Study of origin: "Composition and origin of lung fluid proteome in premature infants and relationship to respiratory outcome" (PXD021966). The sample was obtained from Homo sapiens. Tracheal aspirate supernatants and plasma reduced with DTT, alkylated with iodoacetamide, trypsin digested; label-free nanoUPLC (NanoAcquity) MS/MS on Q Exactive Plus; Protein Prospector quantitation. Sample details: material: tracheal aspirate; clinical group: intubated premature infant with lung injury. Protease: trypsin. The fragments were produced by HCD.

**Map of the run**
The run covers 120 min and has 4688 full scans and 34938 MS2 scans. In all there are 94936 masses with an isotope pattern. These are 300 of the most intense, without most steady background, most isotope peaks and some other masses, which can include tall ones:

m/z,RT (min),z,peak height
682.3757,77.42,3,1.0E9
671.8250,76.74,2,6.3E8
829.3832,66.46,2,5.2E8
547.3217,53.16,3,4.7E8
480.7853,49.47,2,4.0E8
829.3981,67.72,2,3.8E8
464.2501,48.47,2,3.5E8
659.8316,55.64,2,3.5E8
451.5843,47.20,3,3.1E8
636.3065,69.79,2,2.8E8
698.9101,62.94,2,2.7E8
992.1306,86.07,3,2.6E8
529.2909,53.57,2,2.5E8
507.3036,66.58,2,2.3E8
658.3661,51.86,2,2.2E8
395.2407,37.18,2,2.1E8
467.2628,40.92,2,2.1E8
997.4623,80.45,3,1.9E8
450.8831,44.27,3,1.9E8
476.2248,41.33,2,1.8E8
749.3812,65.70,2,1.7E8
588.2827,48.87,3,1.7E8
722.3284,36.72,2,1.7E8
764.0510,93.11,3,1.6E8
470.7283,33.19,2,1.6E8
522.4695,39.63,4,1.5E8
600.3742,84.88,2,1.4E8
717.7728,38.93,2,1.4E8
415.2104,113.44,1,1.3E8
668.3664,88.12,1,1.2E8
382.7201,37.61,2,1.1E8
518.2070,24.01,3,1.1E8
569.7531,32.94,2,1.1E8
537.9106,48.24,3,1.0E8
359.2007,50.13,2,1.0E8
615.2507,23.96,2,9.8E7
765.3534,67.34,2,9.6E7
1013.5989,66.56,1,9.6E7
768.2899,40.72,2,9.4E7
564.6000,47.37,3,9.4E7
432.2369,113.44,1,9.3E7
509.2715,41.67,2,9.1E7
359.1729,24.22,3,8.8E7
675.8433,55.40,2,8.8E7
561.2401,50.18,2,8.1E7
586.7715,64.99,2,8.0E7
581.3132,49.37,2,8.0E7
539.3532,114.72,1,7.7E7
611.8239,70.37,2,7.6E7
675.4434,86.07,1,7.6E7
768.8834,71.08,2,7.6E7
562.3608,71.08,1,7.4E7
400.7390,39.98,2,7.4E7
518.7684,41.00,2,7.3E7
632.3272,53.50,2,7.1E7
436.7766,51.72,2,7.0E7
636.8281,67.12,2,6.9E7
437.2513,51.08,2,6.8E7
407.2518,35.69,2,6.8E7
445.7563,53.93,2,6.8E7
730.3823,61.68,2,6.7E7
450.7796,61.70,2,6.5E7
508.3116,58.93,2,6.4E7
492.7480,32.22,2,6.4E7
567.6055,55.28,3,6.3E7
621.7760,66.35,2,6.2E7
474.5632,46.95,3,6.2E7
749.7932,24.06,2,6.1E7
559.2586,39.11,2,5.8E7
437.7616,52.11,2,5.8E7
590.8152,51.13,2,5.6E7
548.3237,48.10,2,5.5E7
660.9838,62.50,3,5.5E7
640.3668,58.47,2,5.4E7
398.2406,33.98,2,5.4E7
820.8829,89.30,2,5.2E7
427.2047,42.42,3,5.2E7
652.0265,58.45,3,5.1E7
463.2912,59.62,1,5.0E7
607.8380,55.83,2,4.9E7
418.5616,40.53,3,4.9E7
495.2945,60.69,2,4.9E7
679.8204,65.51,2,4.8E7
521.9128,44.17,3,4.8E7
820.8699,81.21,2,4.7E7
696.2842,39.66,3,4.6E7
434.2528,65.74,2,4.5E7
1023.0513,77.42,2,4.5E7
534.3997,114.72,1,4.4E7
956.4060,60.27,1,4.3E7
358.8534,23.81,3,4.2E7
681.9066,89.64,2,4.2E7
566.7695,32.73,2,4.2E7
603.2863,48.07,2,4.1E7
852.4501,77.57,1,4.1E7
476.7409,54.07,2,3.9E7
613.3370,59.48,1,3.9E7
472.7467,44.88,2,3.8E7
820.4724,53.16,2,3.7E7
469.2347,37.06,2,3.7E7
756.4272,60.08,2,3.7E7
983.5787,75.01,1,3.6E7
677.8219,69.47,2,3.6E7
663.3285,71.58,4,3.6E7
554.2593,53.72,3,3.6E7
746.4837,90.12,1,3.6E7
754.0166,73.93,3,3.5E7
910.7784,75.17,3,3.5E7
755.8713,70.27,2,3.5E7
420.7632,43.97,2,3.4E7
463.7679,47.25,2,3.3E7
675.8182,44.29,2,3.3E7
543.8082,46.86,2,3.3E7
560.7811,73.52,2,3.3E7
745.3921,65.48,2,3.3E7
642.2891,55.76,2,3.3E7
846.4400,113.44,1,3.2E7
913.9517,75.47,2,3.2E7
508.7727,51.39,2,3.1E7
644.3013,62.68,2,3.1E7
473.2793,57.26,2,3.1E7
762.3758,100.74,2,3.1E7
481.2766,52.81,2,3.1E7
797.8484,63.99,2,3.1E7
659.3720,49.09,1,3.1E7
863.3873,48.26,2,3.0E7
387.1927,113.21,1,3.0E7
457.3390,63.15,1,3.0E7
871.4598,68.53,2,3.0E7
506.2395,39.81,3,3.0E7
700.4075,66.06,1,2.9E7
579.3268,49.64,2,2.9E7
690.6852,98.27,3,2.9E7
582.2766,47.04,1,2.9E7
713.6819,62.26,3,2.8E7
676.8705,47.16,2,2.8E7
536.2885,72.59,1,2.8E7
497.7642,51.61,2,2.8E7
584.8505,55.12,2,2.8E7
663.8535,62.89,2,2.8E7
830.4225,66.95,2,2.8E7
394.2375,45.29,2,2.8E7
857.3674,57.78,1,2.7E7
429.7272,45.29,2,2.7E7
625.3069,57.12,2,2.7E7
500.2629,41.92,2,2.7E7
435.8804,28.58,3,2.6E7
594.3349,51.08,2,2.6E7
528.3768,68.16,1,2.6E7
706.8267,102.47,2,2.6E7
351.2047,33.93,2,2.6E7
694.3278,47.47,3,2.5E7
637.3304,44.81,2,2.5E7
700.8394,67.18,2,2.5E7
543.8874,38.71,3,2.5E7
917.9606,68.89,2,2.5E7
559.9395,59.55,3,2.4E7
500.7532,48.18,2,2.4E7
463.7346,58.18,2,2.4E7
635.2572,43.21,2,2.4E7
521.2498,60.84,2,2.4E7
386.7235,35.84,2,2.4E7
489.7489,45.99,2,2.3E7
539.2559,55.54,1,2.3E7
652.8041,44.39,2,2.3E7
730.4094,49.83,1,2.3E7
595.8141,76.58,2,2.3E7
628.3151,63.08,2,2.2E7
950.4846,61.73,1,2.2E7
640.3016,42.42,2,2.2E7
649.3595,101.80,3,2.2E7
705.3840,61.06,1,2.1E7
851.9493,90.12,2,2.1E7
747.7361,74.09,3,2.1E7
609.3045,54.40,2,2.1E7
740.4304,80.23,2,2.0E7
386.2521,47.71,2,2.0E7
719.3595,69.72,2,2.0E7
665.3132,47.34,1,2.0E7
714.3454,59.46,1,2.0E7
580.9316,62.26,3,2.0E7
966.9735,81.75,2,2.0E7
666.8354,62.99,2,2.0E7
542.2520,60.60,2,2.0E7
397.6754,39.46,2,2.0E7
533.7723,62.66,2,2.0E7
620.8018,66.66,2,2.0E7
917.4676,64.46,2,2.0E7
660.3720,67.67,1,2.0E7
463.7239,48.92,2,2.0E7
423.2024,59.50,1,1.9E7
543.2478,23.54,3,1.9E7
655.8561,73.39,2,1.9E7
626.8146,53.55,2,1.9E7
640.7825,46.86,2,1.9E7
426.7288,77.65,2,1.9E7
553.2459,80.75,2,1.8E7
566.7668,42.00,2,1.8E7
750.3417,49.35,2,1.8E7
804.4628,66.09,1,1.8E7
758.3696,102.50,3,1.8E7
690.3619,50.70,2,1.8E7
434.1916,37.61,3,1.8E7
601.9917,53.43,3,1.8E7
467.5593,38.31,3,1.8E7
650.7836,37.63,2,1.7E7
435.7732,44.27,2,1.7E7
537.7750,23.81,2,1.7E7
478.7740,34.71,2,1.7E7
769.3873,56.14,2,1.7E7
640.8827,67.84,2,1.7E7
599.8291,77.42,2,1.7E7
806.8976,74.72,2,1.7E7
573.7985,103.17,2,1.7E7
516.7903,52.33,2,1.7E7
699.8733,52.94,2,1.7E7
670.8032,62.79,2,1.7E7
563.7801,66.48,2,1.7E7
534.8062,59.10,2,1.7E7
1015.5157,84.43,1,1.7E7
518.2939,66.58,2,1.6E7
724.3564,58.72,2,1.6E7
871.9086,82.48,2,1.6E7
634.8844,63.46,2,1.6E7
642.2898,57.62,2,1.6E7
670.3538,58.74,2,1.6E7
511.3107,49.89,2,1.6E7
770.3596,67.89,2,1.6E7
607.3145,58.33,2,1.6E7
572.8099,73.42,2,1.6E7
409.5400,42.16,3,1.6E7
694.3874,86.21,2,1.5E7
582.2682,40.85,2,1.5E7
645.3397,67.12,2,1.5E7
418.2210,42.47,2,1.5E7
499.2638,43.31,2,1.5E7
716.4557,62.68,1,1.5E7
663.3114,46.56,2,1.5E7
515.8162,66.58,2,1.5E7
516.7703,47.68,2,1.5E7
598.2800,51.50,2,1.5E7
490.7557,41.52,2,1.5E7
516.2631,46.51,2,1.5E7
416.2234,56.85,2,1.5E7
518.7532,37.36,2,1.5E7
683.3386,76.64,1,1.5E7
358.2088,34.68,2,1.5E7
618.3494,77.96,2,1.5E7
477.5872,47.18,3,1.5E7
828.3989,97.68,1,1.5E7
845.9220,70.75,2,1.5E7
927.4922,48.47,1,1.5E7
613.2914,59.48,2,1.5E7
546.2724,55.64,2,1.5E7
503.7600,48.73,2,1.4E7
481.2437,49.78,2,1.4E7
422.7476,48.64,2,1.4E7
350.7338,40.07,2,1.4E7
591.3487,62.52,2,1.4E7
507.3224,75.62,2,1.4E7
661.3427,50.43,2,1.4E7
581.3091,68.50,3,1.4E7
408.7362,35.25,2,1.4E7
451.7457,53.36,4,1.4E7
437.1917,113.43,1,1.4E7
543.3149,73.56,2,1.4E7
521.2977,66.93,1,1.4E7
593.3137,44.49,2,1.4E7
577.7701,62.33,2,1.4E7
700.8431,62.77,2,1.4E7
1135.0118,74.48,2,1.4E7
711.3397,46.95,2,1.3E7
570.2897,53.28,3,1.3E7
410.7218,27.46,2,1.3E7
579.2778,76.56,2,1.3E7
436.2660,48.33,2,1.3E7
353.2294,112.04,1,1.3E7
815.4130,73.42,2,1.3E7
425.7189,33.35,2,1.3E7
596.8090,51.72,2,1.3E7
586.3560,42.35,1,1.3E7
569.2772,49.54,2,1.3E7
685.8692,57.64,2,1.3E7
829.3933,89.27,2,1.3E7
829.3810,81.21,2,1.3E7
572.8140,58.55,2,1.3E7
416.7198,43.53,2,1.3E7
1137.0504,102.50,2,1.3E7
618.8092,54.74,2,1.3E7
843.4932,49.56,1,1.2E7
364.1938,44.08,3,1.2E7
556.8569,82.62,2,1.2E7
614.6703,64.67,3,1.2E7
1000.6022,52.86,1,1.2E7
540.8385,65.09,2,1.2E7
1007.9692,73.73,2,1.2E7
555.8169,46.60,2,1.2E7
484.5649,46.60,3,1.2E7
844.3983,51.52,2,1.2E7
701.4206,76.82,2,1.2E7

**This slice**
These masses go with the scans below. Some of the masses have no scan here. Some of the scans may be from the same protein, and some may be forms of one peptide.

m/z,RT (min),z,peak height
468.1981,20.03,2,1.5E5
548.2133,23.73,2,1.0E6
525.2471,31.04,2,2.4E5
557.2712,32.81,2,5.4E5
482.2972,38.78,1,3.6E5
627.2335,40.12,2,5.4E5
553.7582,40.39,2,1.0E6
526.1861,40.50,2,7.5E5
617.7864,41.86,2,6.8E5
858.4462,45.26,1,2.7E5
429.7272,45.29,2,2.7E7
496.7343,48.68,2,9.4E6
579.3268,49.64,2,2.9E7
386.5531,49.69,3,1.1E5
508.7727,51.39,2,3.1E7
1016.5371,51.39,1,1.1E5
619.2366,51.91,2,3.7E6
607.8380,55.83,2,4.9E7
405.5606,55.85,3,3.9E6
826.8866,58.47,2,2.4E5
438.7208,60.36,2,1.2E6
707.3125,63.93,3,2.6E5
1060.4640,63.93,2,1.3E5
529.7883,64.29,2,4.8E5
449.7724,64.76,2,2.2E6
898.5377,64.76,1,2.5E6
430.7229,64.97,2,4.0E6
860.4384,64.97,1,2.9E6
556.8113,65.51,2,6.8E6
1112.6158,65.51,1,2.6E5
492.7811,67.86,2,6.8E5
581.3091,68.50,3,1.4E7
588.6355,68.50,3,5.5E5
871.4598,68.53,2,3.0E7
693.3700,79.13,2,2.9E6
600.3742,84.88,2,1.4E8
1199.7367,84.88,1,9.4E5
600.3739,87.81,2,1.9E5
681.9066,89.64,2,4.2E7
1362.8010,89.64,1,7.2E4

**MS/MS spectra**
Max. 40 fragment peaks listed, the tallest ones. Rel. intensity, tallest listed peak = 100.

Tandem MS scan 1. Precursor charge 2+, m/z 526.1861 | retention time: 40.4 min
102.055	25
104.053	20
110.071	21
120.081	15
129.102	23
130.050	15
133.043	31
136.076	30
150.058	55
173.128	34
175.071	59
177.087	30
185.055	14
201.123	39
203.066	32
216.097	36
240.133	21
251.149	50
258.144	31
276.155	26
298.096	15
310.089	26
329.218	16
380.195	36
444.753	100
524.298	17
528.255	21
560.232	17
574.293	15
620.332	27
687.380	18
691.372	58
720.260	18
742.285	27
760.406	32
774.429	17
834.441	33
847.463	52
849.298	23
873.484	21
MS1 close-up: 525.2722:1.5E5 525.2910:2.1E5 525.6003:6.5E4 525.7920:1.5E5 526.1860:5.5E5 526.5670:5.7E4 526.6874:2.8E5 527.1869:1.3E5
Fragment assignments: y1 +M 150.058, y2 +C[+57.0215] 310.089, y4 +HL 560.232, y5 +C[+57.0215] 720.260, y6 +E 849.298, b2 +DS 203.066, b6 742.285, b2-H2O 185.055, a2 175.071, immonium E 102.055, immonium M 104.053, immonium H 110.071, immonium C(cam) 133.043
Likeliest peptide: DSEC[+57.0215]HLC[+57.0215]M
P(correct): 0.99
Protein: Pulmonary surfactant-associated protein B (SFTPB, P07988)

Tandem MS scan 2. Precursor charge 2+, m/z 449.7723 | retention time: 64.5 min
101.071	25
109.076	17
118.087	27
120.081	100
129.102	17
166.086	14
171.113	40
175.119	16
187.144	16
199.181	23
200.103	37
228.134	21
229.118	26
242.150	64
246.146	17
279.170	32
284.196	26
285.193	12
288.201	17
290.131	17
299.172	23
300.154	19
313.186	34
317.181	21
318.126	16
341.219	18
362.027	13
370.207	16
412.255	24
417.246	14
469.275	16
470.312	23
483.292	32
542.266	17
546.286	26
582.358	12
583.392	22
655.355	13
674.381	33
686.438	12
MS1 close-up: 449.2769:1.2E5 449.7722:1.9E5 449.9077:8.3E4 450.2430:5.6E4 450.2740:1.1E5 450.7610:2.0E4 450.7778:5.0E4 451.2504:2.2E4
Fragment assignments: y1 +V 118.087, y2 +Q 246.146, y3 +A 317.181, b3 +GAL 242.150, b4 +A 313.186, b5 +V 412.255, b6 +A 483.292, b7 +V 582.358, y2-H2O 228.134, y2-NH3 229.118, y3-H2O 299.172, y3-NH3 300.154, a2 101.071, a4 285.193, internal LAV 284.196, internal AVAV 341.219, internal AVAQ 370.207
Likeliest peptide: GALAVAVAQV
P(correct): 0.99
Protein: Pulmonary surfactant-associated protein B (SFTPB, P07988)

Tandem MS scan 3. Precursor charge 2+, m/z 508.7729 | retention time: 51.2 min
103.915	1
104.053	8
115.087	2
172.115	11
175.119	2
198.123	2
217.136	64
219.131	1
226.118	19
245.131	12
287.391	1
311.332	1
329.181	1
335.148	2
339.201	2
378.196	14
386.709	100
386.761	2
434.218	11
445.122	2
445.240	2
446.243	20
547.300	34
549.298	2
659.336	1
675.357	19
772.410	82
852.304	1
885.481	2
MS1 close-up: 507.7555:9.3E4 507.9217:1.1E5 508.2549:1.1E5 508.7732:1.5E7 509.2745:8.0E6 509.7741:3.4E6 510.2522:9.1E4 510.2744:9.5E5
Fragment assignments: y1 +R 175.119, y2 +C[+57.0215] 335.148, y3 +V 434.218, y4 +L 547.300, y5 +Q 675.357, y6 +P 772.410, y6 2+ 386.709, b2 +ML 245.131, y6-NH3 2+ 378.196, a2 217.136, internal PQ-CO 198.123, internal PQ 226.118, internal LPQ 339.201, immonium M 104.053
Likeliest peptide: MLPQLVC[+57.0215]R
P(correct): 0.99
Protein: Pulmonary surfactant-associated protein B (SFTPB, P07988)

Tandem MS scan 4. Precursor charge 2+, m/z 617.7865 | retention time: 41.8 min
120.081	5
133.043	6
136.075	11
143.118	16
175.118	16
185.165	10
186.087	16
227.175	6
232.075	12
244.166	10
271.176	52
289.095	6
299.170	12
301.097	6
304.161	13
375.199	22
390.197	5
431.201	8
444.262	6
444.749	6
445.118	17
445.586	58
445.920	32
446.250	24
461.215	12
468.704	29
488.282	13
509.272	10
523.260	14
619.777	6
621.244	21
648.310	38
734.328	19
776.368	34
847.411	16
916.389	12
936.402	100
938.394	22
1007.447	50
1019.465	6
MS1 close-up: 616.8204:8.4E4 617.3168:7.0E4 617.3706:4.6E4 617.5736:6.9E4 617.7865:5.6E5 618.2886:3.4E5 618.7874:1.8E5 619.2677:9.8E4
Fragment assignments: y1 +R 175.118, y2 +E 304.161, y3 +A 375.199, y4 +L 488.282, y5 +C[+57.0215] 648.310, y6 +Q 776.368, y7 +C[+57.0215] 936.402, y7 2+ 468.704, b3 +AGG 186.087, b4 +I 299.170, a4 271.176, immonium C(cam) 133.043
Likeliest peptide: AGGIC[+57.0215]QC[+57.0215]LAER
P(correct): 0.99
Protein: Pulmonary surfactant-associated protein B (SFTPB, P07988)

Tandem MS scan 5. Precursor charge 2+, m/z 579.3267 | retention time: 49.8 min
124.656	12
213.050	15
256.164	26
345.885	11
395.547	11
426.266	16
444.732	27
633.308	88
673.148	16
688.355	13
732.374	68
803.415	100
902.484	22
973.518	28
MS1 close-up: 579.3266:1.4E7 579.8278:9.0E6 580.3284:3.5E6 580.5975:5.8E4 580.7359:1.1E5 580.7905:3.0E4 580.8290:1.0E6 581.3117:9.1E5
Fragment assignments: y5 633.308, y6 +V 732.374, y7 +A 803.415, y8 +V 902.484, y9 +A 973.518, b3 +ALA 256.164, b5 +VA 426.266
Likeliest peptide: ALAVAVAQVC[+57.0215]R
P(correct): 0.99
Protein: Pulmonary surfactant-associated protein B (SFTPB, P07988)

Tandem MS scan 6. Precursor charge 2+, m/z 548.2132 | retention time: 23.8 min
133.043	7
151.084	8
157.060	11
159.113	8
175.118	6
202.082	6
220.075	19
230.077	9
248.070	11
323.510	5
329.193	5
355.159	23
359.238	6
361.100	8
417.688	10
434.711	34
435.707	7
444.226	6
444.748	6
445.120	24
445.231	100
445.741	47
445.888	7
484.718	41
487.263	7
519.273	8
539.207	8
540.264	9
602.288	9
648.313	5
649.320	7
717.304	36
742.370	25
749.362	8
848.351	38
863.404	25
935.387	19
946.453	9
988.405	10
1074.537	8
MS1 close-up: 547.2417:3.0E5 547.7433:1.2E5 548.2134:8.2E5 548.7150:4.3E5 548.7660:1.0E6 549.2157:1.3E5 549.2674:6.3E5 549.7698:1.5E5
Fragment assignments: y1 +R 175.118, y3 +GP 329.193, y5 +SA 487.263, y6 +D 602.288, y7 +D 717.304, y8 +M 848.351, y9 +S 935.387, b2 +C[+57.0215]S 248.070, b3-H2O 361.100, a1 133.043, a2 220.075, precursor-H2O 2+ 539.207
Likeliest peptide: C[+57.0215]SMDDSAGPR
P(correct): 0.99
Protein: Pulmonary surfactant-associated protein B (SFTPB, P07988)

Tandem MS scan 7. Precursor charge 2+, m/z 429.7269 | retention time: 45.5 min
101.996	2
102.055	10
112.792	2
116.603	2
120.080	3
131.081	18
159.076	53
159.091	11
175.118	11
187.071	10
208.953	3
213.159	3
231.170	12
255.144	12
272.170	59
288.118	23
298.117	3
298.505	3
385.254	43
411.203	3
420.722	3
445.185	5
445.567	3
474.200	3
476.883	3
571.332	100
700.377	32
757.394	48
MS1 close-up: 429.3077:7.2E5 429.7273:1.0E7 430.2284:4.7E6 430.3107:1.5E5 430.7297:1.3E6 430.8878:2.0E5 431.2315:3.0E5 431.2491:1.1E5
Fragment assignments: y1 +R 175.118, y2 +P 272.170, y3 +L 385.254, y4 +W 571.332, y5 +E 700.377, y6 +G 757.394, b2 +TG 159.076, b3 +E 288.118, b4 +W 474.200, y2-NH3 255.144, a2 131.081, precursor-H2O 2+ 420.722, internal GE 187.071, immonium E 102.055, immonium W 159.091
Likeliest peptide: TGEWLPR
P(correct): 0.99
Protein: Pulmonary surfactant-associated protein B (SFTPB, P07988)

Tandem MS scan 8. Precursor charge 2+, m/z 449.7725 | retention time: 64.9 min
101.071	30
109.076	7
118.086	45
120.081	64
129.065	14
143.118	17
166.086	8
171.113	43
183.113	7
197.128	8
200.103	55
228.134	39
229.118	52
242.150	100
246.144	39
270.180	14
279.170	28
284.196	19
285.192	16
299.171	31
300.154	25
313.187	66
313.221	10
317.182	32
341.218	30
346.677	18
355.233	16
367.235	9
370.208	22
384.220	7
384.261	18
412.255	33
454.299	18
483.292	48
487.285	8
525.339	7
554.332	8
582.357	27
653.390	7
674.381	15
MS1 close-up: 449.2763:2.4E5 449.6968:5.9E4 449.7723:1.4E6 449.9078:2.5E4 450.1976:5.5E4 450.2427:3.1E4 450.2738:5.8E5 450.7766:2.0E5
The same precursor as scan 2 and at about the same time. Recurring here: that scan's b3, b4, b5, b6, b7, y1, y2 and y3.
Fragment assignments: y1 +V 118.086, y2 +Q 246.144, y3 +A 317.182, y5 +AV 487.285, b2 +GA 129.065, b3 +L 242.150, b4 +A 313.187, b5 +V 412.255, b6 +A 483.292, b7 +V 582.357, y2-H2O 228.134, y2-NH3 229.118, y3-H2O 299.171, y3-NH3 300.154, a2 101.071, a4 285.192, a5 384.261, internal AV-CO 143.118, internal AV 171.113, internal AQ 200.103, internal VAV 270.180, internal LAV 284.196, internal AVAV 341.218, internal ALAV 355.233, internal AVAQ 370.208
Likeliest peptide: GALAVAVAQV
P(correct): 0.99
Protein: Pulmonary surfactant-associated protein B (SFTPB, P07988)

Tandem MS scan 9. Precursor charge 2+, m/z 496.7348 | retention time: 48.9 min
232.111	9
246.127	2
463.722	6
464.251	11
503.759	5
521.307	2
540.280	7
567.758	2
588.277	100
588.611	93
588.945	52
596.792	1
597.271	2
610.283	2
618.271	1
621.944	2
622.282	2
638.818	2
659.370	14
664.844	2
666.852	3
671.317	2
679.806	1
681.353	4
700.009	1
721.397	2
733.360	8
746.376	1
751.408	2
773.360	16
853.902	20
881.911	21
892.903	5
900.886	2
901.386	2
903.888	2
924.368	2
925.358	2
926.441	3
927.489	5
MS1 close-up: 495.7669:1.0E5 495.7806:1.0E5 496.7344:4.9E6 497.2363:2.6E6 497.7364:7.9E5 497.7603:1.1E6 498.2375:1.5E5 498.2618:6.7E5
Fragment assignments: y6 733.360, a2 232.111
Likeliest peptide: C[+57.0215]VGSWLDR
P(correct): 0.35
Not ruled out: something unlisted, 0.65
Protein: Pulmonary surfactant-associated protein B (SFTPB, P07988), if the peptide is right

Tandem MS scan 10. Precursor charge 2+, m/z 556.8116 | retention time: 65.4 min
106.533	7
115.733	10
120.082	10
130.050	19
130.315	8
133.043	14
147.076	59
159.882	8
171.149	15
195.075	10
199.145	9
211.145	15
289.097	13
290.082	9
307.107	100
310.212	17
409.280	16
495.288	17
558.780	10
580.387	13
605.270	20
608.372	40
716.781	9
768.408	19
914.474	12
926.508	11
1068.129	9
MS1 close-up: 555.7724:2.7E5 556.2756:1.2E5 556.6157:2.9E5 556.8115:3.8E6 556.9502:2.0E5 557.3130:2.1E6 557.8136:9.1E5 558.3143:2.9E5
Fragment assignments: y1 +Q 147.076, y2 +C[+57.0215] 307.107, y6 605.270, y9 +PLV 914.474, b2 +VV 199.145, b4 +PL 409.280, y1-NH3 130.050, y2-H2O 289.097, y2-NH3 290.082, a2 171.149, internal PL 211.145, internal VPL 310.212, internal PLVAGG 495.288, immonium C(cam) 133.043
Likeliest peptide: VVPLVAGGIC[+57.0215]Q
P(correct): 0.99
Protein: Pulmonary surfactant-associated protein B (SFTPB, P07988)

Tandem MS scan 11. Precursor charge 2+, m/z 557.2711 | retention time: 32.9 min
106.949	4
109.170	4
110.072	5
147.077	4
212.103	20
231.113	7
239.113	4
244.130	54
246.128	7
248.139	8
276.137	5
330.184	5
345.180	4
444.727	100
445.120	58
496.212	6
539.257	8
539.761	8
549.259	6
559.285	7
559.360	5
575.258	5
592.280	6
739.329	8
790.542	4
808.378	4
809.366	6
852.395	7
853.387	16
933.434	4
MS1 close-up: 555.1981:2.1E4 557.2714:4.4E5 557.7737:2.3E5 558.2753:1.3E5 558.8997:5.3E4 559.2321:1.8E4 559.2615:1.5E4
Fragment assignments: y1 +Q 147.077, y2 +P 244.130, y3 +T 345.180, y6 +EQH 739.329, b2 +QF 276.137, y5-H2O 592.280, b7-H2O 852.395, b7-NH3 853.387, a2 248.139, immonium H 110.072
Likeliest peptide: QFVEQHTPQ
P(correct): 0.99
Protein: Pulmonary surfactant-associated protein B (SFTPB, P07988)

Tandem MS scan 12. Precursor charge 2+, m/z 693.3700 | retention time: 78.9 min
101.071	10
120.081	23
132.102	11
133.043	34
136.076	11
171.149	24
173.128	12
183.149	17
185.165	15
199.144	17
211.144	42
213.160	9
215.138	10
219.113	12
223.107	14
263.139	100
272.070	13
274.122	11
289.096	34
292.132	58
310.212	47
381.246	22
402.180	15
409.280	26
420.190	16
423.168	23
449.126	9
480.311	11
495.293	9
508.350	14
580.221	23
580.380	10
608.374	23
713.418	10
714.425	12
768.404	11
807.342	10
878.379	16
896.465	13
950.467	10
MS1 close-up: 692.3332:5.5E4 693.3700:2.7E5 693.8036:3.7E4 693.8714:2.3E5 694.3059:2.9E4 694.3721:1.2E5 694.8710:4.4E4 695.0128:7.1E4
Compared with scan 10, this peptide measures about 273.12 Da heavier. The peaks in common include that scan's b2 and b4. Moved by the same mass: that scan's y1 to 420.190 (y3 here), y2 to 580.221 (y4 here), y6 to 878.379 (y8 here).
Fragment assignments: y1 +L 132.102, y2 +C[+57.0215] 292.132, y3 +Q 420.190, y4 +C[+57.0215] 580.221, y7 +GGI 807.342, y8 +A 878.379, b2 +VV 199.144, b4 +PL 409.280, b5 +V 508.350, y2-H2O 274.122, y3-H2O 402.180, a2 171.149, internal VPL 310.212, internal PLVA 381.246, internal C[+57.0215]QC[+57.0215] 449.126, internal PLVAGG 495.293, immonium Q 101.071, immonium C(cam) 133.043
Likeliest peptide: VVPLVAGGIC[+57.0215]QC[+57.0215]L
P(correct): 0.99
Protein: Pulmonary surfactant-associated protein B (SFTPB, P07988)

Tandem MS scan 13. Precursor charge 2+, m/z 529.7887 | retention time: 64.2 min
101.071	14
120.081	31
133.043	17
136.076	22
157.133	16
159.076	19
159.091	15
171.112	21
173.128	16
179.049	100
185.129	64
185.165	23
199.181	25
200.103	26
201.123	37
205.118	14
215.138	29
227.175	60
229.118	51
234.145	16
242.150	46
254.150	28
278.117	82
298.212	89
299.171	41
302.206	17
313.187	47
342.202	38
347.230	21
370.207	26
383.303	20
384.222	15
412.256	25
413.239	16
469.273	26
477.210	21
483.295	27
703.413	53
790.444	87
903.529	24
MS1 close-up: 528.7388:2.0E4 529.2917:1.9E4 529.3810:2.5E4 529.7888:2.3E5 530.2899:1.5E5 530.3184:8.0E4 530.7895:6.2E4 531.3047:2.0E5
Relative to scan 8, the neutral mass is about 160.03 Da heavier. Recurring here: that scan's b3, b4, b5 and b6. Shifted by that mass: that scan's y1 to 278.117 (y2 here), y3 to 477.210 (y4 here).
Fragment assignments: y1 +C[+57.0215] 179.049, y2 +V 278.117, y4 +AQ 477.210, b3 +GAL 242.150, b4 +A 313.187, b5 +V 412.256, b6 +A 483.295, a2 101.071, internal VAQ 299.171, internal AVAQ 370.207, immonium C(cam) 133.043
Likeliest peptide: GALAVAVAQVC[+57.0215]
P(correct): 0.99
Protein: Pulmonary surfactant-associated protein B (SFTPB, P07988)

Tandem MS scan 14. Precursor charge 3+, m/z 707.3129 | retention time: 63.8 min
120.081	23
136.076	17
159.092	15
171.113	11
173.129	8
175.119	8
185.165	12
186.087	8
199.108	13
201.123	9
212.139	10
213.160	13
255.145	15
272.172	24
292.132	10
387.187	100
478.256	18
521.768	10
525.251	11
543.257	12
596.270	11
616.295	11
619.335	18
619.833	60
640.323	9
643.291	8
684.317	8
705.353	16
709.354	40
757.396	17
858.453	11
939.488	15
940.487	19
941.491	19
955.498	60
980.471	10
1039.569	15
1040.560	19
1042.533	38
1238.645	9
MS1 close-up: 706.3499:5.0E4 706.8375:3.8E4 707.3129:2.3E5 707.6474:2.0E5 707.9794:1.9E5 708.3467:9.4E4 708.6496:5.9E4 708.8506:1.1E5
Fragment assignments: y1 +R 175.119, y2 +P 272.172, y6 757.396, y7 +T 858.453, y8 +P 955.498, y8 2+ 478.256, y9 +S 1042.533, y9 2+ 521.768, y2-NH3 255.145, immonium W 159.092
Likeliest peptide: C[+57.0215]SMDDSAGPRSPTGEWLPR picked at isotope +1
P(correct): 0.85
Not ruled out: something unlisted, 0.15
Protein: Pulmonary surfactant-associated protein B (SFTPB, P07988)

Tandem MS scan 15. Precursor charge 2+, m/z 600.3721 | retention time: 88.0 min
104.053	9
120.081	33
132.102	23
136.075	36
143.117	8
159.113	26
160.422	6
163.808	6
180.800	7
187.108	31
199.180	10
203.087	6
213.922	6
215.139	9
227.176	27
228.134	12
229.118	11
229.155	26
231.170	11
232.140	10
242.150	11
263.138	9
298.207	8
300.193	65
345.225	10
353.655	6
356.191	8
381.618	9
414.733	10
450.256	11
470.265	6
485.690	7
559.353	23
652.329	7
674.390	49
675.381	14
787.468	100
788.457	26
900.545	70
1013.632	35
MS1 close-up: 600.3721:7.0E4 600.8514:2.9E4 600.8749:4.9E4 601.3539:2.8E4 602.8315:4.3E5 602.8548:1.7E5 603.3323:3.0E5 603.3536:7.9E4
Fragment assignments: y2 +GR 232.140, y3 +L 345.225, y5 +TL 559.353, y6 +D 674.390, y7 +L 787.468, y8 +L 900.545, y9 +I 1013.632, b2 +SV 187.108, b3 +I 300.193, a2 159.113, internal IL-CO 199.180, internal TL 215.139, internal IL 227.176, internal LD 229.118
Likeliest peptide: SVILLDTLLGR
P(correct): 0.99
Protein: Pulmonary surfactant-associated protein B (SFTPB, P07988)

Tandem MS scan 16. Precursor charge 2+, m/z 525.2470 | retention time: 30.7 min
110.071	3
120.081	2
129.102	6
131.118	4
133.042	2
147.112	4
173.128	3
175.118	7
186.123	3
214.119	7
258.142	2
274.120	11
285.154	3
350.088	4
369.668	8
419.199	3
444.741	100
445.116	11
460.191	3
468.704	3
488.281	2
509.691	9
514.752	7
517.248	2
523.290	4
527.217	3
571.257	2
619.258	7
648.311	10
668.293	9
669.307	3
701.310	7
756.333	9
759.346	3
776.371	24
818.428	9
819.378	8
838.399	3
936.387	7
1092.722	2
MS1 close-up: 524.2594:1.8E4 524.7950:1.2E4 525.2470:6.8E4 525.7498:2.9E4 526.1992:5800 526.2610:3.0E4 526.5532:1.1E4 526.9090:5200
Compared with scan 4, the neutral mass is about 185.08 Da lighter. Shared peaks include that scan's y1, y4, y5, y6 and y7 2+.
Fragment assignments: y1 +R 175.118, y4 +LAE 488.281, y5 +C[+57.0215] 648.311, y6 +Q 776.371, y7 2+ +C[+57.0215] 468.704, b2 +IC[+57.0215] 274.120, y6-NH3 759.346, y7-NH3 2+ 460.191, immonium C(cam) 133.042
Likeliest peptide: IC[+57.0215]QC[+57.0215]LAER
P(correct): 0.99
Protein: Pulmonary surfactant-associated protein B (SFTPB, P07988)

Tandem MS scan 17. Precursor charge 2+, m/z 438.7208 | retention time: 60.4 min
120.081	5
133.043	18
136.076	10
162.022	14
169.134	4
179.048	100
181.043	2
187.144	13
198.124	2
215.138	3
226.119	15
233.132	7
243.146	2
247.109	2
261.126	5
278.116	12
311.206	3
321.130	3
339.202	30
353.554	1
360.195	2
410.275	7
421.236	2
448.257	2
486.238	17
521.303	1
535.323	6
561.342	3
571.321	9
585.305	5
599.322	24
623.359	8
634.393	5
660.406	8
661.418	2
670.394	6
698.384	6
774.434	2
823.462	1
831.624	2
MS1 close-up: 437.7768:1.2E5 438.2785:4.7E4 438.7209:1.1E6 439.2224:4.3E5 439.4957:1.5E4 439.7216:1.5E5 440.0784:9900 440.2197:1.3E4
Fragment assignments: y1 +C[+57.0215] 179.048, y2 +V 278.116, b2 +M[+15.9949]L 261.126, b4 +PQ 486.238, b5 +L 599.322, b6 +V 698.384, b5-CH4SO 535.323, b6-CH4SO 634.393, a2 233.132, a6 670.394, internal PQ-CO 198.124, internal PQ 226.119, internal LPQ 339.202, immonium C(cam) 133.043
Likeliest peptide: M[+15.9949]LPQLVC[+57.0215]
P(correct): 0.95
Protein: Pulmonary surfactant-associated protein B (SFTPB, P07988)

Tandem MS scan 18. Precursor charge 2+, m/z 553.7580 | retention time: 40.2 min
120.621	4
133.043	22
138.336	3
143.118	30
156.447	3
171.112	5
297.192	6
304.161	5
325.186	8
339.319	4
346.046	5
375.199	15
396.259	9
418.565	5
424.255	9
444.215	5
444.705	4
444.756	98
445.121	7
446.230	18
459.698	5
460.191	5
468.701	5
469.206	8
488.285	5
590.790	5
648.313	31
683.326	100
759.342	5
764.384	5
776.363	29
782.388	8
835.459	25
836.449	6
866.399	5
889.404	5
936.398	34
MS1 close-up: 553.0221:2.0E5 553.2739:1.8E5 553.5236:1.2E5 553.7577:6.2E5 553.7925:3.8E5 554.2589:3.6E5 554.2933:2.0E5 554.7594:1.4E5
Against scan 16, this peptide measures about 57.02 Da heavier. Recurring here: that scan's y4, y5, y6 and y7 2+.
Fragment assignments: y2 +ER 304.161, y3 +A 375.199, y4 +L 488.285, y5 +C[+57.0215] 648.313, y6 +Q 776.363, y7 +C[+57.0215] 936.398, y7 2+ 468.701, b2 +GI 171.112, y6-NH3 759.342, y7-H2O 2+ 459.698, y7-NH3 2+ 460.191, a2 143.118, immonium C(cam) 133.043
Likeliest peptide: GIC[+57.0215]QC[+57.0215]LAER
P(correct): 0.99
Protein: Pulmonary surfactant-associated protein B (SFTPB, P07988)

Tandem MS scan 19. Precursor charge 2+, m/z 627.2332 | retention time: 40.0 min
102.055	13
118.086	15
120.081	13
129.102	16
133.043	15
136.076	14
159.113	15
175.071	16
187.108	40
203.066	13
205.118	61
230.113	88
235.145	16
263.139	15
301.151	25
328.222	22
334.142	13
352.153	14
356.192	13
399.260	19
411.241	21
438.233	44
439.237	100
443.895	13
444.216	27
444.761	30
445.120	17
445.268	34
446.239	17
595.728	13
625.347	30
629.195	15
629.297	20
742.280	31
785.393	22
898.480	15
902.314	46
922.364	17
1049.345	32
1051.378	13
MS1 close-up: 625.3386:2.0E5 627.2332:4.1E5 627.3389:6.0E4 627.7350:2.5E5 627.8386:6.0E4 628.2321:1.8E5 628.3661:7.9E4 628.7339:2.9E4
Relative to scan 1, the neutral mass is about 202.09 Da heavier. Shared peaks include scan 1's b2 and b6. Shifted by that mass: that scan's y1 to 352.153 (y3 here), y5 to 922.364 (y7 here).
Fragment assignments: y1 +V 118.086, y2 +S 205.118, y3 +M[+15.9949] 352.153, y7 922.364, b2 +DS 203.066, b5 +EC[+57.0215]H 629.195, b6 +L 742.280, b7 +C[+57.0215] 902.314, b8 +M[+15.9949] 1049.345, y2-H2O 187.108, y3-H2O 334.142, a2 175.071, immonium E 102.055, immonium C(cam) 133.043
Likeliest peptide: DSEC[+57.0215]HLC[+57.0215]M[+15.9949]SV
P(correct): 0.99
Protein: Pulmonary surfactant-associated protein B (SFTPB, P07988)

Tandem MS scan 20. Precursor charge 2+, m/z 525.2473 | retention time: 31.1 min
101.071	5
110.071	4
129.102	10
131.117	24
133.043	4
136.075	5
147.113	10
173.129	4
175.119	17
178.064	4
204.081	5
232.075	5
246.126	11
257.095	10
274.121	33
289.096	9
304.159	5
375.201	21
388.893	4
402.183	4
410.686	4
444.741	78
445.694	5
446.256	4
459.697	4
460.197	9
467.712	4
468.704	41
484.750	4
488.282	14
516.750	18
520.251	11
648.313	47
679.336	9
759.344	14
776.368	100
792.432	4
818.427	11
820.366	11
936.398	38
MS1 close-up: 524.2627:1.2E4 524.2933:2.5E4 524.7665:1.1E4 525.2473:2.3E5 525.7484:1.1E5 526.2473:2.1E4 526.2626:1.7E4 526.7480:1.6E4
The same precursor as scan 16 and at about the same time. The peaks in common include scan 16's b2, y1, y4, y5, y6 and y7 2+.
Fragment assignments: y1 +R 175.119, y2 +E 304.159, y3 +A 375.201, y4 +L 488.282, y5 +C[+57.0215] 648.313, y6 +Q 776.368, y7 +C[+57.0215] 936.398, y7 2+ 468.704, b2 +IC[+57.0215] 274.121, b3 +Q 402.183, y6-NH3 759.344, y7-H2O 2+ 459.697, y7-NH3 2+ 460.197, a2 246.126, internal C[+57.0215]Q 289.096, immonium Q 101.071, immonium C(cam) 133.043
Likeliest peptide: IC[+57.0215]QC[+57.0215]LAER
P(correct): 0.99
Protein: Pulmonary surfactant-associated protein B (SFTPB, P07988)

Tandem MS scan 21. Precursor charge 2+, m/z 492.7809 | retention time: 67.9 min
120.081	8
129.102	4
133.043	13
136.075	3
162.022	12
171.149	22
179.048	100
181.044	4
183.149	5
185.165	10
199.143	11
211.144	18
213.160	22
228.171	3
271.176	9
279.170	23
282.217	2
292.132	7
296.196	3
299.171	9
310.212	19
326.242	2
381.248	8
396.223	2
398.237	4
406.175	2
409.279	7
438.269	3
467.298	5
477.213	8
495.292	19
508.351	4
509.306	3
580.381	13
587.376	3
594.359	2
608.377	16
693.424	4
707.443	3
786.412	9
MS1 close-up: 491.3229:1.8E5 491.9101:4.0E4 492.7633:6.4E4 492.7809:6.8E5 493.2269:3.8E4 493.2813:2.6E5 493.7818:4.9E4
Against scan 10, this peptide measures about 128.06 Da lighter. Recurring here: scan 10's b2 and b4. Moved by the same mass: scan 10's y2 to 179.048 (y1 here), y6 to 477.213 (y5 here), y9 to 786.412 (y8 here).
Fragment assignments: y1 +C[+57.0215] 179.048, y2 +I 292.132, y4 +GG 406.175, y5 +A 477.213, y8 +PLV 786.412, b2 +VV 199.143, b3 +P 296.196, b4 +L 409.279, b5 +V 508.351, b8 +AGG 693.424, a2 171.149, internal PL-CO 183.149, internal LV-CO 185.165, internal PL 211.144, internal LV 213.160, internal AGGI 299.171, internal VPL 310.212, internal PLVA 381.248, internal PLVAG 438.269, internal PLVAGG 495.292, immonium C(cam) 133.043
Likeliest peptide: VVPLVAGGIC[+57.0215]
P(correct): 0.99
Protein: Pulmonary surfactant-associated protein B (SFTPB, P07988)

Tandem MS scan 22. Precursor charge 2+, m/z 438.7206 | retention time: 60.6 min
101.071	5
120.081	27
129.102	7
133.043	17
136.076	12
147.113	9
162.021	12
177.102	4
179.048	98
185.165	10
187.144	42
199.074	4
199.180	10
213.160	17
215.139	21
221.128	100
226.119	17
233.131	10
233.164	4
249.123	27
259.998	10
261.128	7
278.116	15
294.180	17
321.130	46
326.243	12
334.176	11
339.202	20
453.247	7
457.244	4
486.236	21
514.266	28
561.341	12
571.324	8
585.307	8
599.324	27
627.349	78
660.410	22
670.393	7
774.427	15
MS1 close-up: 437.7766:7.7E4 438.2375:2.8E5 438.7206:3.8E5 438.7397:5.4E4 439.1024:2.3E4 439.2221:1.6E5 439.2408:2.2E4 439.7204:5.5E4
The same precursor as scan 17 and at about the same time. The peaks in common include that scan's b2, b4, b5, y1 and y2.
Fragment assignments: y1 +C[+57.0215] 179.048, y2 +V 278.116, b2 +M[+15.9949]L 261.128, b4 +PQ 486.236, b5 +L 599.324, b3-CH4SO 294.180, a2 233.131, a5 571.324, internal LPQ 339.202, immonium Q 101.071, immonium C(cam) 133.043
Likeliest peptide: M[+15.9949]LPQLVC[+57.0215]
P(correct): 0.98
Protein: Pulmonary surfactant-associated protein B (SFTPB, P07988)

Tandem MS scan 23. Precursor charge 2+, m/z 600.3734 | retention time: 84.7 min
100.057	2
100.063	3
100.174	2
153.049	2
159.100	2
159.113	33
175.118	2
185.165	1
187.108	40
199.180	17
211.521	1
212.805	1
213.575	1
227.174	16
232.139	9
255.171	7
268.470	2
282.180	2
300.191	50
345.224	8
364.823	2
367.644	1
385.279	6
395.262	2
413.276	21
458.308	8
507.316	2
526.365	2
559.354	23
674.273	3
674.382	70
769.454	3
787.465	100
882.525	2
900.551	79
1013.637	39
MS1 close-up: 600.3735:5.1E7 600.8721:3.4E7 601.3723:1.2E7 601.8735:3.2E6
The same precursor as scan 15, but 3 min earlier. Shared peaks include scan 15's b3, y2, y3, y5, y6, y7, y8 and y9.
Fragment assignments: y1 +R 175.118, y2 +G 232.139, y3 +L 345.224, y4 +L 458.308, y5 +T 559.354, y6 +D 674.382, y7 +L 787.465, y8 +L 900.551, y9 +I 1013.637, y9 2+ 507.316, b2 +SV 187.108, b3 +I 300.191, b4 +L 413.276, y7-H2O 769.454, b3-H2O 282.180, b4-H2O 395.262, a2 159.113, a4 385.279, internal IL-CO 199.180, internal IL 227.174
Likeliest peptide: SVILLDTLLGR
P(correct): 0.99
Protein: Pulmonary surfactant-associated protein B (SFTPB, P07988)

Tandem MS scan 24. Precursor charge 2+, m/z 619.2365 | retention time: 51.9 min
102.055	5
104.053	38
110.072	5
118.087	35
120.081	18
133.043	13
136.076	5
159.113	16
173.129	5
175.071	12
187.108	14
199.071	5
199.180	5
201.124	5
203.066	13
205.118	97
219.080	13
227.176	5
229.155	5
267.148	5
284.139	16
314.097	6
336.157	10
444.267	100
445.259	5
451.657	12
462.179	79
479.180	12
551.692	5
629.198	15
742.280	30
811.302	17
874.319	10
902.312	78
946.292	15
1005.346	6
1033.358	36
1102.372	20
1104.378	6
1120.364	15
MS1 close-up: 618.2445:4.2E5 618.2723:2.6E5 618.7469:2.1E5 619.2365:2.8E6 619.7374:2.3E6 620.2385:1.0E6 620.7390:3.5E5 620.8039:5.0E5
Relative to scan 19, this peptide measures about 15.99 Da lighter. Recurring here: scan 19's b2, b5, b6, b7, y1 and y2. Moved by the same mass: that scan's b8 to 1033.358, y3 to 336.157.
Fragment assignments: y1 +V 118.087, y2 +S 205.118, y3 +M 336.157, b2 +DS 203.066, b5 +EC[+57.0215]H 629.198, b6 +L 742.280, b7 +C[+57.0215] 902.312, b7 2+ 451.657, b8 +M 1033.358, y2-H2O 187.108, b3-H2O 314.097, b9-H2O 1102.372, b9-H2O 2+ 551.692, a2 175.071, a7 874.319, internal MS 219.080, immonium E 102.055, immonium M 104.053, immonium H 110.072, immonium C(cam) 133.043
Likeliest peptide: DSEC[+57.0215]HLC[+57.0215]MSV
P(correct): 0.99
Protein: Pulmonary surfactant-associated protein B (SFTPB, P07988)

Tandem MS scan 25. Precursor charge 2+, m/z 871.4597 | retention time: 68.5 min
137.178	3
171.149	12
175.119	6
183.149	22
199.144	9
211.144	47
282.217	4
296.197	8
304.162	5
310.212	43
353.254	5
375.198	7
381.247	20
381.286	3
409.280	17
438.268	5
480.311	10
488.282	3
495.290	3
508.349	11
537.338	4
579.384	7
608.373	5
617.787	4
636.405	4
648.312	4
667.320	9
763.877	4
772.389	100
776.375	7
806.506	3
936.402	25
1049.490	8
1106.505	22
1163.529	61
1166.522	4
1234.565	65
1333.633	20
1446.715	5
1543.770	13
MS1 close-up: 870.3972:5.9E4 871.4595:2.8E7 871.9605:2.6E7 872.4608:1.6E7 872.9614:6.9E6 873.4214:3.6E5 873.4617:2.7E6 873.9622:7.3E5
Against scan 12, this peptide measures about 356.18 Da heavier. Recurring here: scan 12's b2, b4 and b5. Shifted by that mass: that scan's y1 to 488.282 (y4 here), y2 to 648.312 (y5 here), y3 to 776.375 (y6 here), y4 to 936.402 (y7 here), y7 to 1163.529 (y10 here).
Fragment assignments: y1 +R 175.119, y2 +E 304.162, y3 +A 375.198, y4 +L 488.282, y5 +C[+57.0215] 648.312, y6 +Q 776.375, y7 +C[+57.0215] 936.402, y8 +I 1049.490, y9 +G 1106.505, y10 +G 1163.529, y11 +A 1234.565, y11 2+ 617.787, y12 +V 1333.633, y12 2+ 667.320, y13 +L 1446.715, y14 +P 1543.770, y14 2+ 772.389, b2 +VV 199.144, b3 +P 296.197, b4 +L 409.280, b5 +V 508.349, b6 +A 579.384, b7 +G 636.405, b9 +GI 806.506, y14-NH3 2+ 763.877, a2 171.149, a4 381.286, internal PL-CO 183.149, internal PL 211.144, internal VPL 310.212, internal PLVA 381.247, internal PLVAG 438.268, internal PLVAGG 495.290
Likeliest peptide: VVPLVAGGIC[+57.0215]QC[+57.0215]LAER
P(correct): 0.99
Protein: Pulmonary surfactant-associated protein B (SFTPB, P07988)

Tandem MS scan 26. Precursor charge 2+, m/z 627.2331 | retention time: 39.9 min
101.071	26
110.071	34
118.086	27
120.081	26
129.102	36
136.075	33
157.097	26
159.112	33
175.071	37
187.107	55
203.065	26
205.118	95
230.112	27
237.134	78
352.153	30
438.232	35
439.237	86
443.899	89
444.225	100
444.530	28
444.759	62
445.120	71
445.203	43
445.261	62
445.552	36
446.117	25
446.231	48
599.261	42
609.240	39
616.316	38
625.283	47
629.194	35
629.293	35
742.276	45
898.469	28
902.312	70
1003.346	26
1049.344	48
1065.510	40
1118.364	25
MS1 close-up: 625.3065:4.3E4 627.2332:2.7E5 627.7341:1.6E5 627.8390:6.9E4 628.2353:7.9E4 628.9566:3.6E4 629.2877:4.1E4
The same precursor as scan 19 and at about the same time. The peaks in common include scan 19's b2, b5, b6, b7, b8, y1, y2 and y3.
Fragment assignments: y1 +V 118.086, y2 +S 205.118, y3 +M[+15.9949] 352.153, b2 +DS 203.065, b5 +EC[+57.0215]H 629.194, b6 +L 742.276, b7 +C[+57.0215] 902.312, b8 +M[+15.9949] 1049.344, y2-H2O 187.107, b9-H2O 1118.364, a2 175.071, immonium H 110.071
Likeliest peptide: DSEC[+57.0215]HLC[+57.0215]M[+15.9949]SV
P(correct): 0.99
Protein: Pulmonary surfactant-associated protein B (SFTPB, P07988)

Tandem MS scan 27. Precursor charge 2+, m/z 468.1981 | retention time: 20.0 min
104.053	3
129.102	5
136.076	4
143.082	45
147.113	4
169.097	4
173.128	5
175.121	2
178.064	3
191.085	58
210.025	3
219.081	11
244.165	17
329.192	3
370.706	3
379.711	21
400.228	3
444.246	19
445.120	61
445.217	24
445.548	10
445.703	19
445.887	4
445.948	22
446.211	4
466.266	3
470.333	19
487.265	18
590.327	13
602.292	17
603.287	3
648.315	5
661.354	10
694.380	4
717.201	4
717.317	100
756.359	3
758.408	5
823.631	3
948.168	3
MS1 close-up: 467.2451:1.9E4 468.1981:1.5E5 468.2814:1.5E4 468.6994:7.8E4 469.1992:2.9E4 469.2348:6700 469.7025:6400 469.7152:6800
Relative to scan 6, the neutral mass is about 160.03 Da lighter. Shared peaks include scan 6's y1, y3, y5, y6 and y7.
Fragment assignments: y1 +R 175.121, y3 +GP 329.192, y4 +A 400.228, y5 +S 487.265, y6 +D 602.292, y7 +D 717.317, b2 +SM 219.081, a2 191.085, immonium M 104.053
Likeliest peptide: SMDDSAGPR
P(correct): 0.99
Protein: Pulmonary surfactant-associated protein B (SFTPB, P07988)

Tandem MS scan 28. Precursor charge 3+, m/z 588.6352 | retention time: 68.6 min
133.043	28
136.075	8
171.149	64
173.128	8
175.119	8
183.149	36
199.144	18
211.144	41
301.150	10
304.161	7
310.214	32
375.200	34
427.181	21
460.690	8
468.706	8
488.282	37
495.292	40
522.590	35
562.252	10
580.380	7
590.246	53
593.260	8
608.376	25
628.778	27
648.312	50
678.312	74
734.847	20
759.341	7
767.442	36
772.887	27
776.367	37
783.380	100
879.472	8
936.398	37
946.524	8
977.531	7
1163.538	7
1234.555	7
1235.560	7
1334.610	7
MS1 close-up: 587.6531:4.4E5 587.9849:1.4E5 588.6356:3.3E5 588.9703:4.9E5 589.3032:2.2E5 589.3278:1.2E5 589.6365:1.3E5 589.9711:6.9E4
Fragment assignments: -
Likeliest peptide: unidentified

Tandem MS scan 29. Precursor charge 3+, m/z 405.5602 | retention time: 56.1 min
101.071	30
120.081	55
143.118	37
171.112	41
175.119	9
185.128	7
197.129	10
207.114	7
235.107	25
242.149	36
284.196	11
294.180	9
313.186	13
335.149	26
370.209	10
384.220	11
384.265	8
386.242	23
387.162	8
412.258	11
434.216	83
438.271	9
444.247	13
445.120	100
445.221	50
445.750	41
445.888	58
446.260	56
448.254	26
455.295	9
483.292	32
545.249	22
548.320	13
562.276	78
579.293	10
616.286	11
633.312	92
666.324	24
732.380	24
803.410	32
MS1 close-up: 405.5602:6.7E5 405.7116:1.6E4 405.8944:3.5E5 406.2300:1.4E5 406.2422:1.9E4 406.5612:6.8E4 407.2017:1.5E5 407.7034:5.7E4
Against scan 5, the neutral mass is about 57.02 Da heavier. Shared peaks include scan 5's y5, y6 and y7. Moved by the same mass: scan 5's b3 to 313.186 (b4 here), b5 to 483.292 (b6 here).
Fragment assignments: y1 +R 175.119, y2 +C[+57.0215] 335.149, y3 +V 434.216, y4 +Q 562.276, y5 +A 633.312, y6 +V 732.380, y7 +A 803.410, b3 +GAL 242.149, b4 +A 313.186, b5 +V 412.258, b6 +A 483.292, y4-NH3 545.249, y5-NH3 616.286, a2 101.071, a6 455.295, internal AV-CO 143.118, internal AV 171.112, internal AL 185.128, internal LAV 284.196, internal AVAQ 370.209
Likeliest peptide: GALAVAVAQVC[+57.0215]R
P(correct): 0.98
Protein: Pulmonary surfactant-associated protein B (SFTPB, P07988)

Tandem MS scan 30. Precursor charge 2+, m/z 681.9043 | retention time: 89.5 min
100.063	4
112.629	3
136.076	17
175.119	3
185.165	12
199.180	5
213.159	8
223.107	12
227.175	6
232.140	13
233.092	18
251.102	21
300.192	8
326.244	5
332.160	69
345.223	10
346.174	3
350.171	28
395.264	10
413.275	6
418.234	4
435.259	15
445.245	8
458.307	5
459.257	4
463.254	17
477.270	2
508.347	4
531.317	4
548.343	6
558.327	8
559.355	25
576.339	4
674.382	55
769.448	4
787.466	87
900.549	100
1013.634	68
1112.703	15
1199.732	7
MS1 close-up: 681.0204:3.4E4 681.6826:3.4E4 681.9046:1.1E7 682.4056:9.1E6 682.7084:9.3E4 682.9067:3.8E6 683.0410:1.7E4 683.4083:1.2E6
Against scan 23, the neutral mass is about 163.06 Da heavier. The peaks in common include that scan's y2, y3, y4, y5, y6, y7, y8 and y9. Shifted by that mass: scan 23's b2 to 350.171 (b3 here), b3 to 463.254 (b4 here), b4 to 576.339 (b5 here).
Fragment assignments: y1 +R 175.119, y2 +G 232.140, y3 +L 345.223, y4 +L 458.307, y5 +T 559.355, y6 +D 674.382, y7 +L 787.466, y8 +L 900.549, y9 +I 1013.634, y10 +V 1112.703, y11 +S 1199.732, b2 +YS 251.102, b3 +V 350.171, b4 +I 463.254, b5 +L 576.339, y7-H2O 769.448, y10-NH3 2+ 548.343, b2-H2O 233.092, b3-H2O 332.160, b4-H2O 445.245, b5-H2O 558.327, a2 223.107, a4 435.259, internal VI-CO 185.165, internal IL-CO 199.180, internal VI 213.159, internal IL 227.175, internal SVI 300.192, internal VIL 326.244, internal SVIL 413.275, immonium Y 136.076
Likeliest peptide: YSVILLDTLLGR
P(correct): 0.99
Protein: Pulmonary surfactant-associated protein B (SFTPB, P07988)

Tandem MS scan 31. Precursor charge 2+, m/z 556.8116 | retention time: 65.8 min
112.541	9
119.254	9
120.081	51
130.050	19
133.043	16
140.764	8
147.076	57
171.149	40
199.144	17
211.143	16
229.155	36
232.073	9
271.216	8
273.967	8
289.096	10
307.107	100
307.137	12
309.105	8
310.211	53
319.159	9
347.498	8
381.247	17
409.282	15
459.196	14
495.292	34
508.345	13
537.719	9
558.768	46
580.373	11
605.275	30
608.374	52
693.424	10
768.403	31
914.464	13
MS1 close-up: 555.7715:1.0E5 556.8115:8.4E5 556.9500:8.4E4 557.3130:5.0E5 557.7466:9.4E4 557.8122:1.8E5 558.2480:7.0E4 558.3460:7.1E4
The same precursor as scan 10 and at about the same time. The peaks in common include scan 10's b2, b4, y1, y2, y6 and y9.
Fragment assignments: y1 +Q 147.076, y2 +C[+57.0215] 307.107, y6 605.275, y9 +PLV 914.464, b2 +VV 199.144, b4 +PL 409.282, b5 +V 508.345, b8 +AGG 693.424, y1-NH3 130.050, y2-H2O 289.096, a2 171.149, internal VPL 310.211, internal PLVA 381.247, internal PLVAGG 495.292, immonium C(cam) 133.043
Likeliest peptide: VVPLVAGGIC[+57.0215]Q
P(correct): 0.99
Protein: Pulmonary surfactant-associated protein B (SFTPB, P07988)

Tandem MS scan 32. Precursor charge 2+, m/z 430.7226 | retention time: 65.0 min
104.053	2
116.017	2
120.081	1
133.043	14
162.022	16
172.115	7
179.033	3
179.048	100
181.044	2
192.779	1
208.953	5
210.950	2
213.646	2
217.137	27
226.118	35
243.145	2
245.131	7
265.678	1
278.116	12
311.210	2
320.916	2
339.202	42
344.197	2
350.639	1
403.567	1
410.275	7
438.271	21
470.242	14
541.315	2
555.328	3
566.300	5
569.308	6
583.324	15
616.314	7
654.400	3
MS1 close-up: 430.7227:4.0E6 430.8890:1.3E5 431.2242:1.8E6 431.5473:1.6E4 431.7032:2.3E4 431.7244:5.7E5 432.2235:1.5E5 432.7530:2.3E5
Against scan 22, the neutral mass is about 16.00 Da lighter. The peaks in common include that scan's y1 and y2. Shifted by that mass: scan 22's b2 to 245.131, b4 to 470.242, b5 to 583.324.
Fragment assignments: y1 +C[+57.0215] 179.048, y2 +V 278.116, y5 +PQL 616.314, b2 +ML 245.131, b4 +PQ 470.242, b5 +L 583.324, b5-NH3 566.300, a2 217.137, a5 555.328, internal PQ 226.118, internal LPQ 339.202, internal PQLV 438.271, immonium M 104.053, immonium C(cam) 133.043
Likeliest peptide: MLPQLVC[+57.0215]
P(correct): 0.90
Protein: Pulmonary surfactant-associated protein B (SFTPB, P07988)

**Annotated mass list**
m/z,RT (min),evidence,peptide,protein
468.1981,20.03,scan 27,SMDDSAGPR,SFTPB
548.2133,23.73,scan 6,C[+57.0215]SMDDSAGPR,SFTPB
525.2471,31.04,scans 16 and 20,IC[+57.0215]QC[+57.0215]LAER,SFTPB
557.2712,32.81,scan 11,QFVEQHTPQ,SFTPB
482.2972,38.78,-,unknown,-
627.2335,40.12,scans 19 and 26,DSEC[+57.0215]HLC[+57.0215]M[+15.9949]SV,SFTPB
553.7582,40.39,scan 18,GIC[+57.0215]QC[+57.0215]LAER,SFTPB
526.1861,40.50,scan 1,DSEC[+57.0215]HLC[+57.0215]M,SFTPB
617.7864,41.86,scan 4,AGGIC[+57.0215]QC[+57.0215]LAER,SFTPB
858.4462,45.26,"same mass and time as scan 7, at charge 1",TGEWLPR,SFTPB
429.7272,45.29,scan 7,TGEWLPR,SFTPB
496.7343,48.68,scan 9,C[+57.0215]VGSWLDR (only a guess),"SFTPB, if the peptide is right"
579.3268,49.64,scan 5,ALAVAVAQVC[+57.0215]R,SFTPB
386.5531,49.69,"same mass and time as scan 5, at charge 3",ALAVAVAQVC[+57.0215]R,SFTPB
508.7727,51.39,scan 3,MLPQLVC[+57.0215]R,SFTPB
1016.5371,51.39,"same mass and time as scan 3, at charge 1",MLPQLVC[+57.0215]R,SFTPB
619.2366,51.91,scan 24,DSEC[+57.0215]HLC[+57.0215]MSV,SFTPB
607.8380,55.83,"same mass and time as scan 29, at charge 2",GALAVAVAQVC[+57.0215]R,SFTPB
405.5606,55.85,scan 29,GALAVAVAQVC[+57.0215]R,SFTPB
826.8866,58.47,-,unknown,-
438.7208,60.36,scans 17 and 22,M[+15.9949]LPQLVC[+57.0215],SFTPB
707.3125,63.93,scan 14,C[+57.0215]SMDDSAGPRSPTGEWLPR picked at isotope +1,SFTPB
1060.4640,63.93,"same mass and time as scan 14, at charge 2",C[+57.0215]SMDDSAGPRSPTGEWLPR picked at isotope +1,SFTPB
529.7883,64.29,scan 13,GALAVAVAQVC[+57.0215],SFTPB
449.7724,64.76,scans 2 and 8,GALAVAVAQV,SFTPB
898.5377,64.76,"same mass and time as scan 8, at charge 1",GALAVAVAQV,SFTPB
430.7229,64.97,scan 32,MLPQLVC[+57.0215],SFTPB
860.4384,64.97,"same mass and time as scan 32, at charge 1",MLPQLVC[+57.0215],SFTPB
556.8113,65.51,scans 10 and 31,VVPLVAGGIC[+57.0215]Q,SFTPB
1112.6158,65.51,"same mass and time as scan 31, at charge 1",VVPLVAGGIC[+57.0215]Q,SFTPB
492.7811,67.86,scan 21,VVPLVAGGIC[+57.0215],SFTPB
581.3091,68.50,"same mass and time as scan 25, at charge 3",VVPLVAGGIC[+57.0215]QC[+57.0215]LAER,SFTPB
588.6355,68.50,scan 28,unknown,-
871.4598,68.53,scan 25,VVPLVAGGIC[+57.0215]QC[+57.0215]LAER,SFTPB
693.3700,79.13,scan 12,VVPLVAGGIC[+57.0215]QC[+57.0215]L,SFTPB
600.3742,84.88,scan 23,SVILLDTLLGR,SFTPB
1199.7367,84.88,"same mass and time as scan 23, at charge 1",SVILLDTLLGR,SFTPB
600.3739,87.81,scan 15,SVILLDTLLGR,SFTPB
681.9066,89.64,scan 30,YSVILLDTLLGR,SFTPB
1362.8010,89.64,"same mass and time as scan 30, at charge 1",YSVILLDTLLGR,SFTPB

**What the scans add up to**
- Scans 1, 2, 3, 4, 5, 6, 7, 8, 10, 11, 12, 13, 14, 15, 16, 17, 18, 19, 20, 21, 22, 23, 24, 25, 26, 27, 29, 30, 31 and 32: 22 peptides of Pulmonary surfactant-associated protein B (SFTPB, P07988). These scans cover residues 225-272, 277-305 and 337-345 of its 381 residues. Scan 9 may belong here too.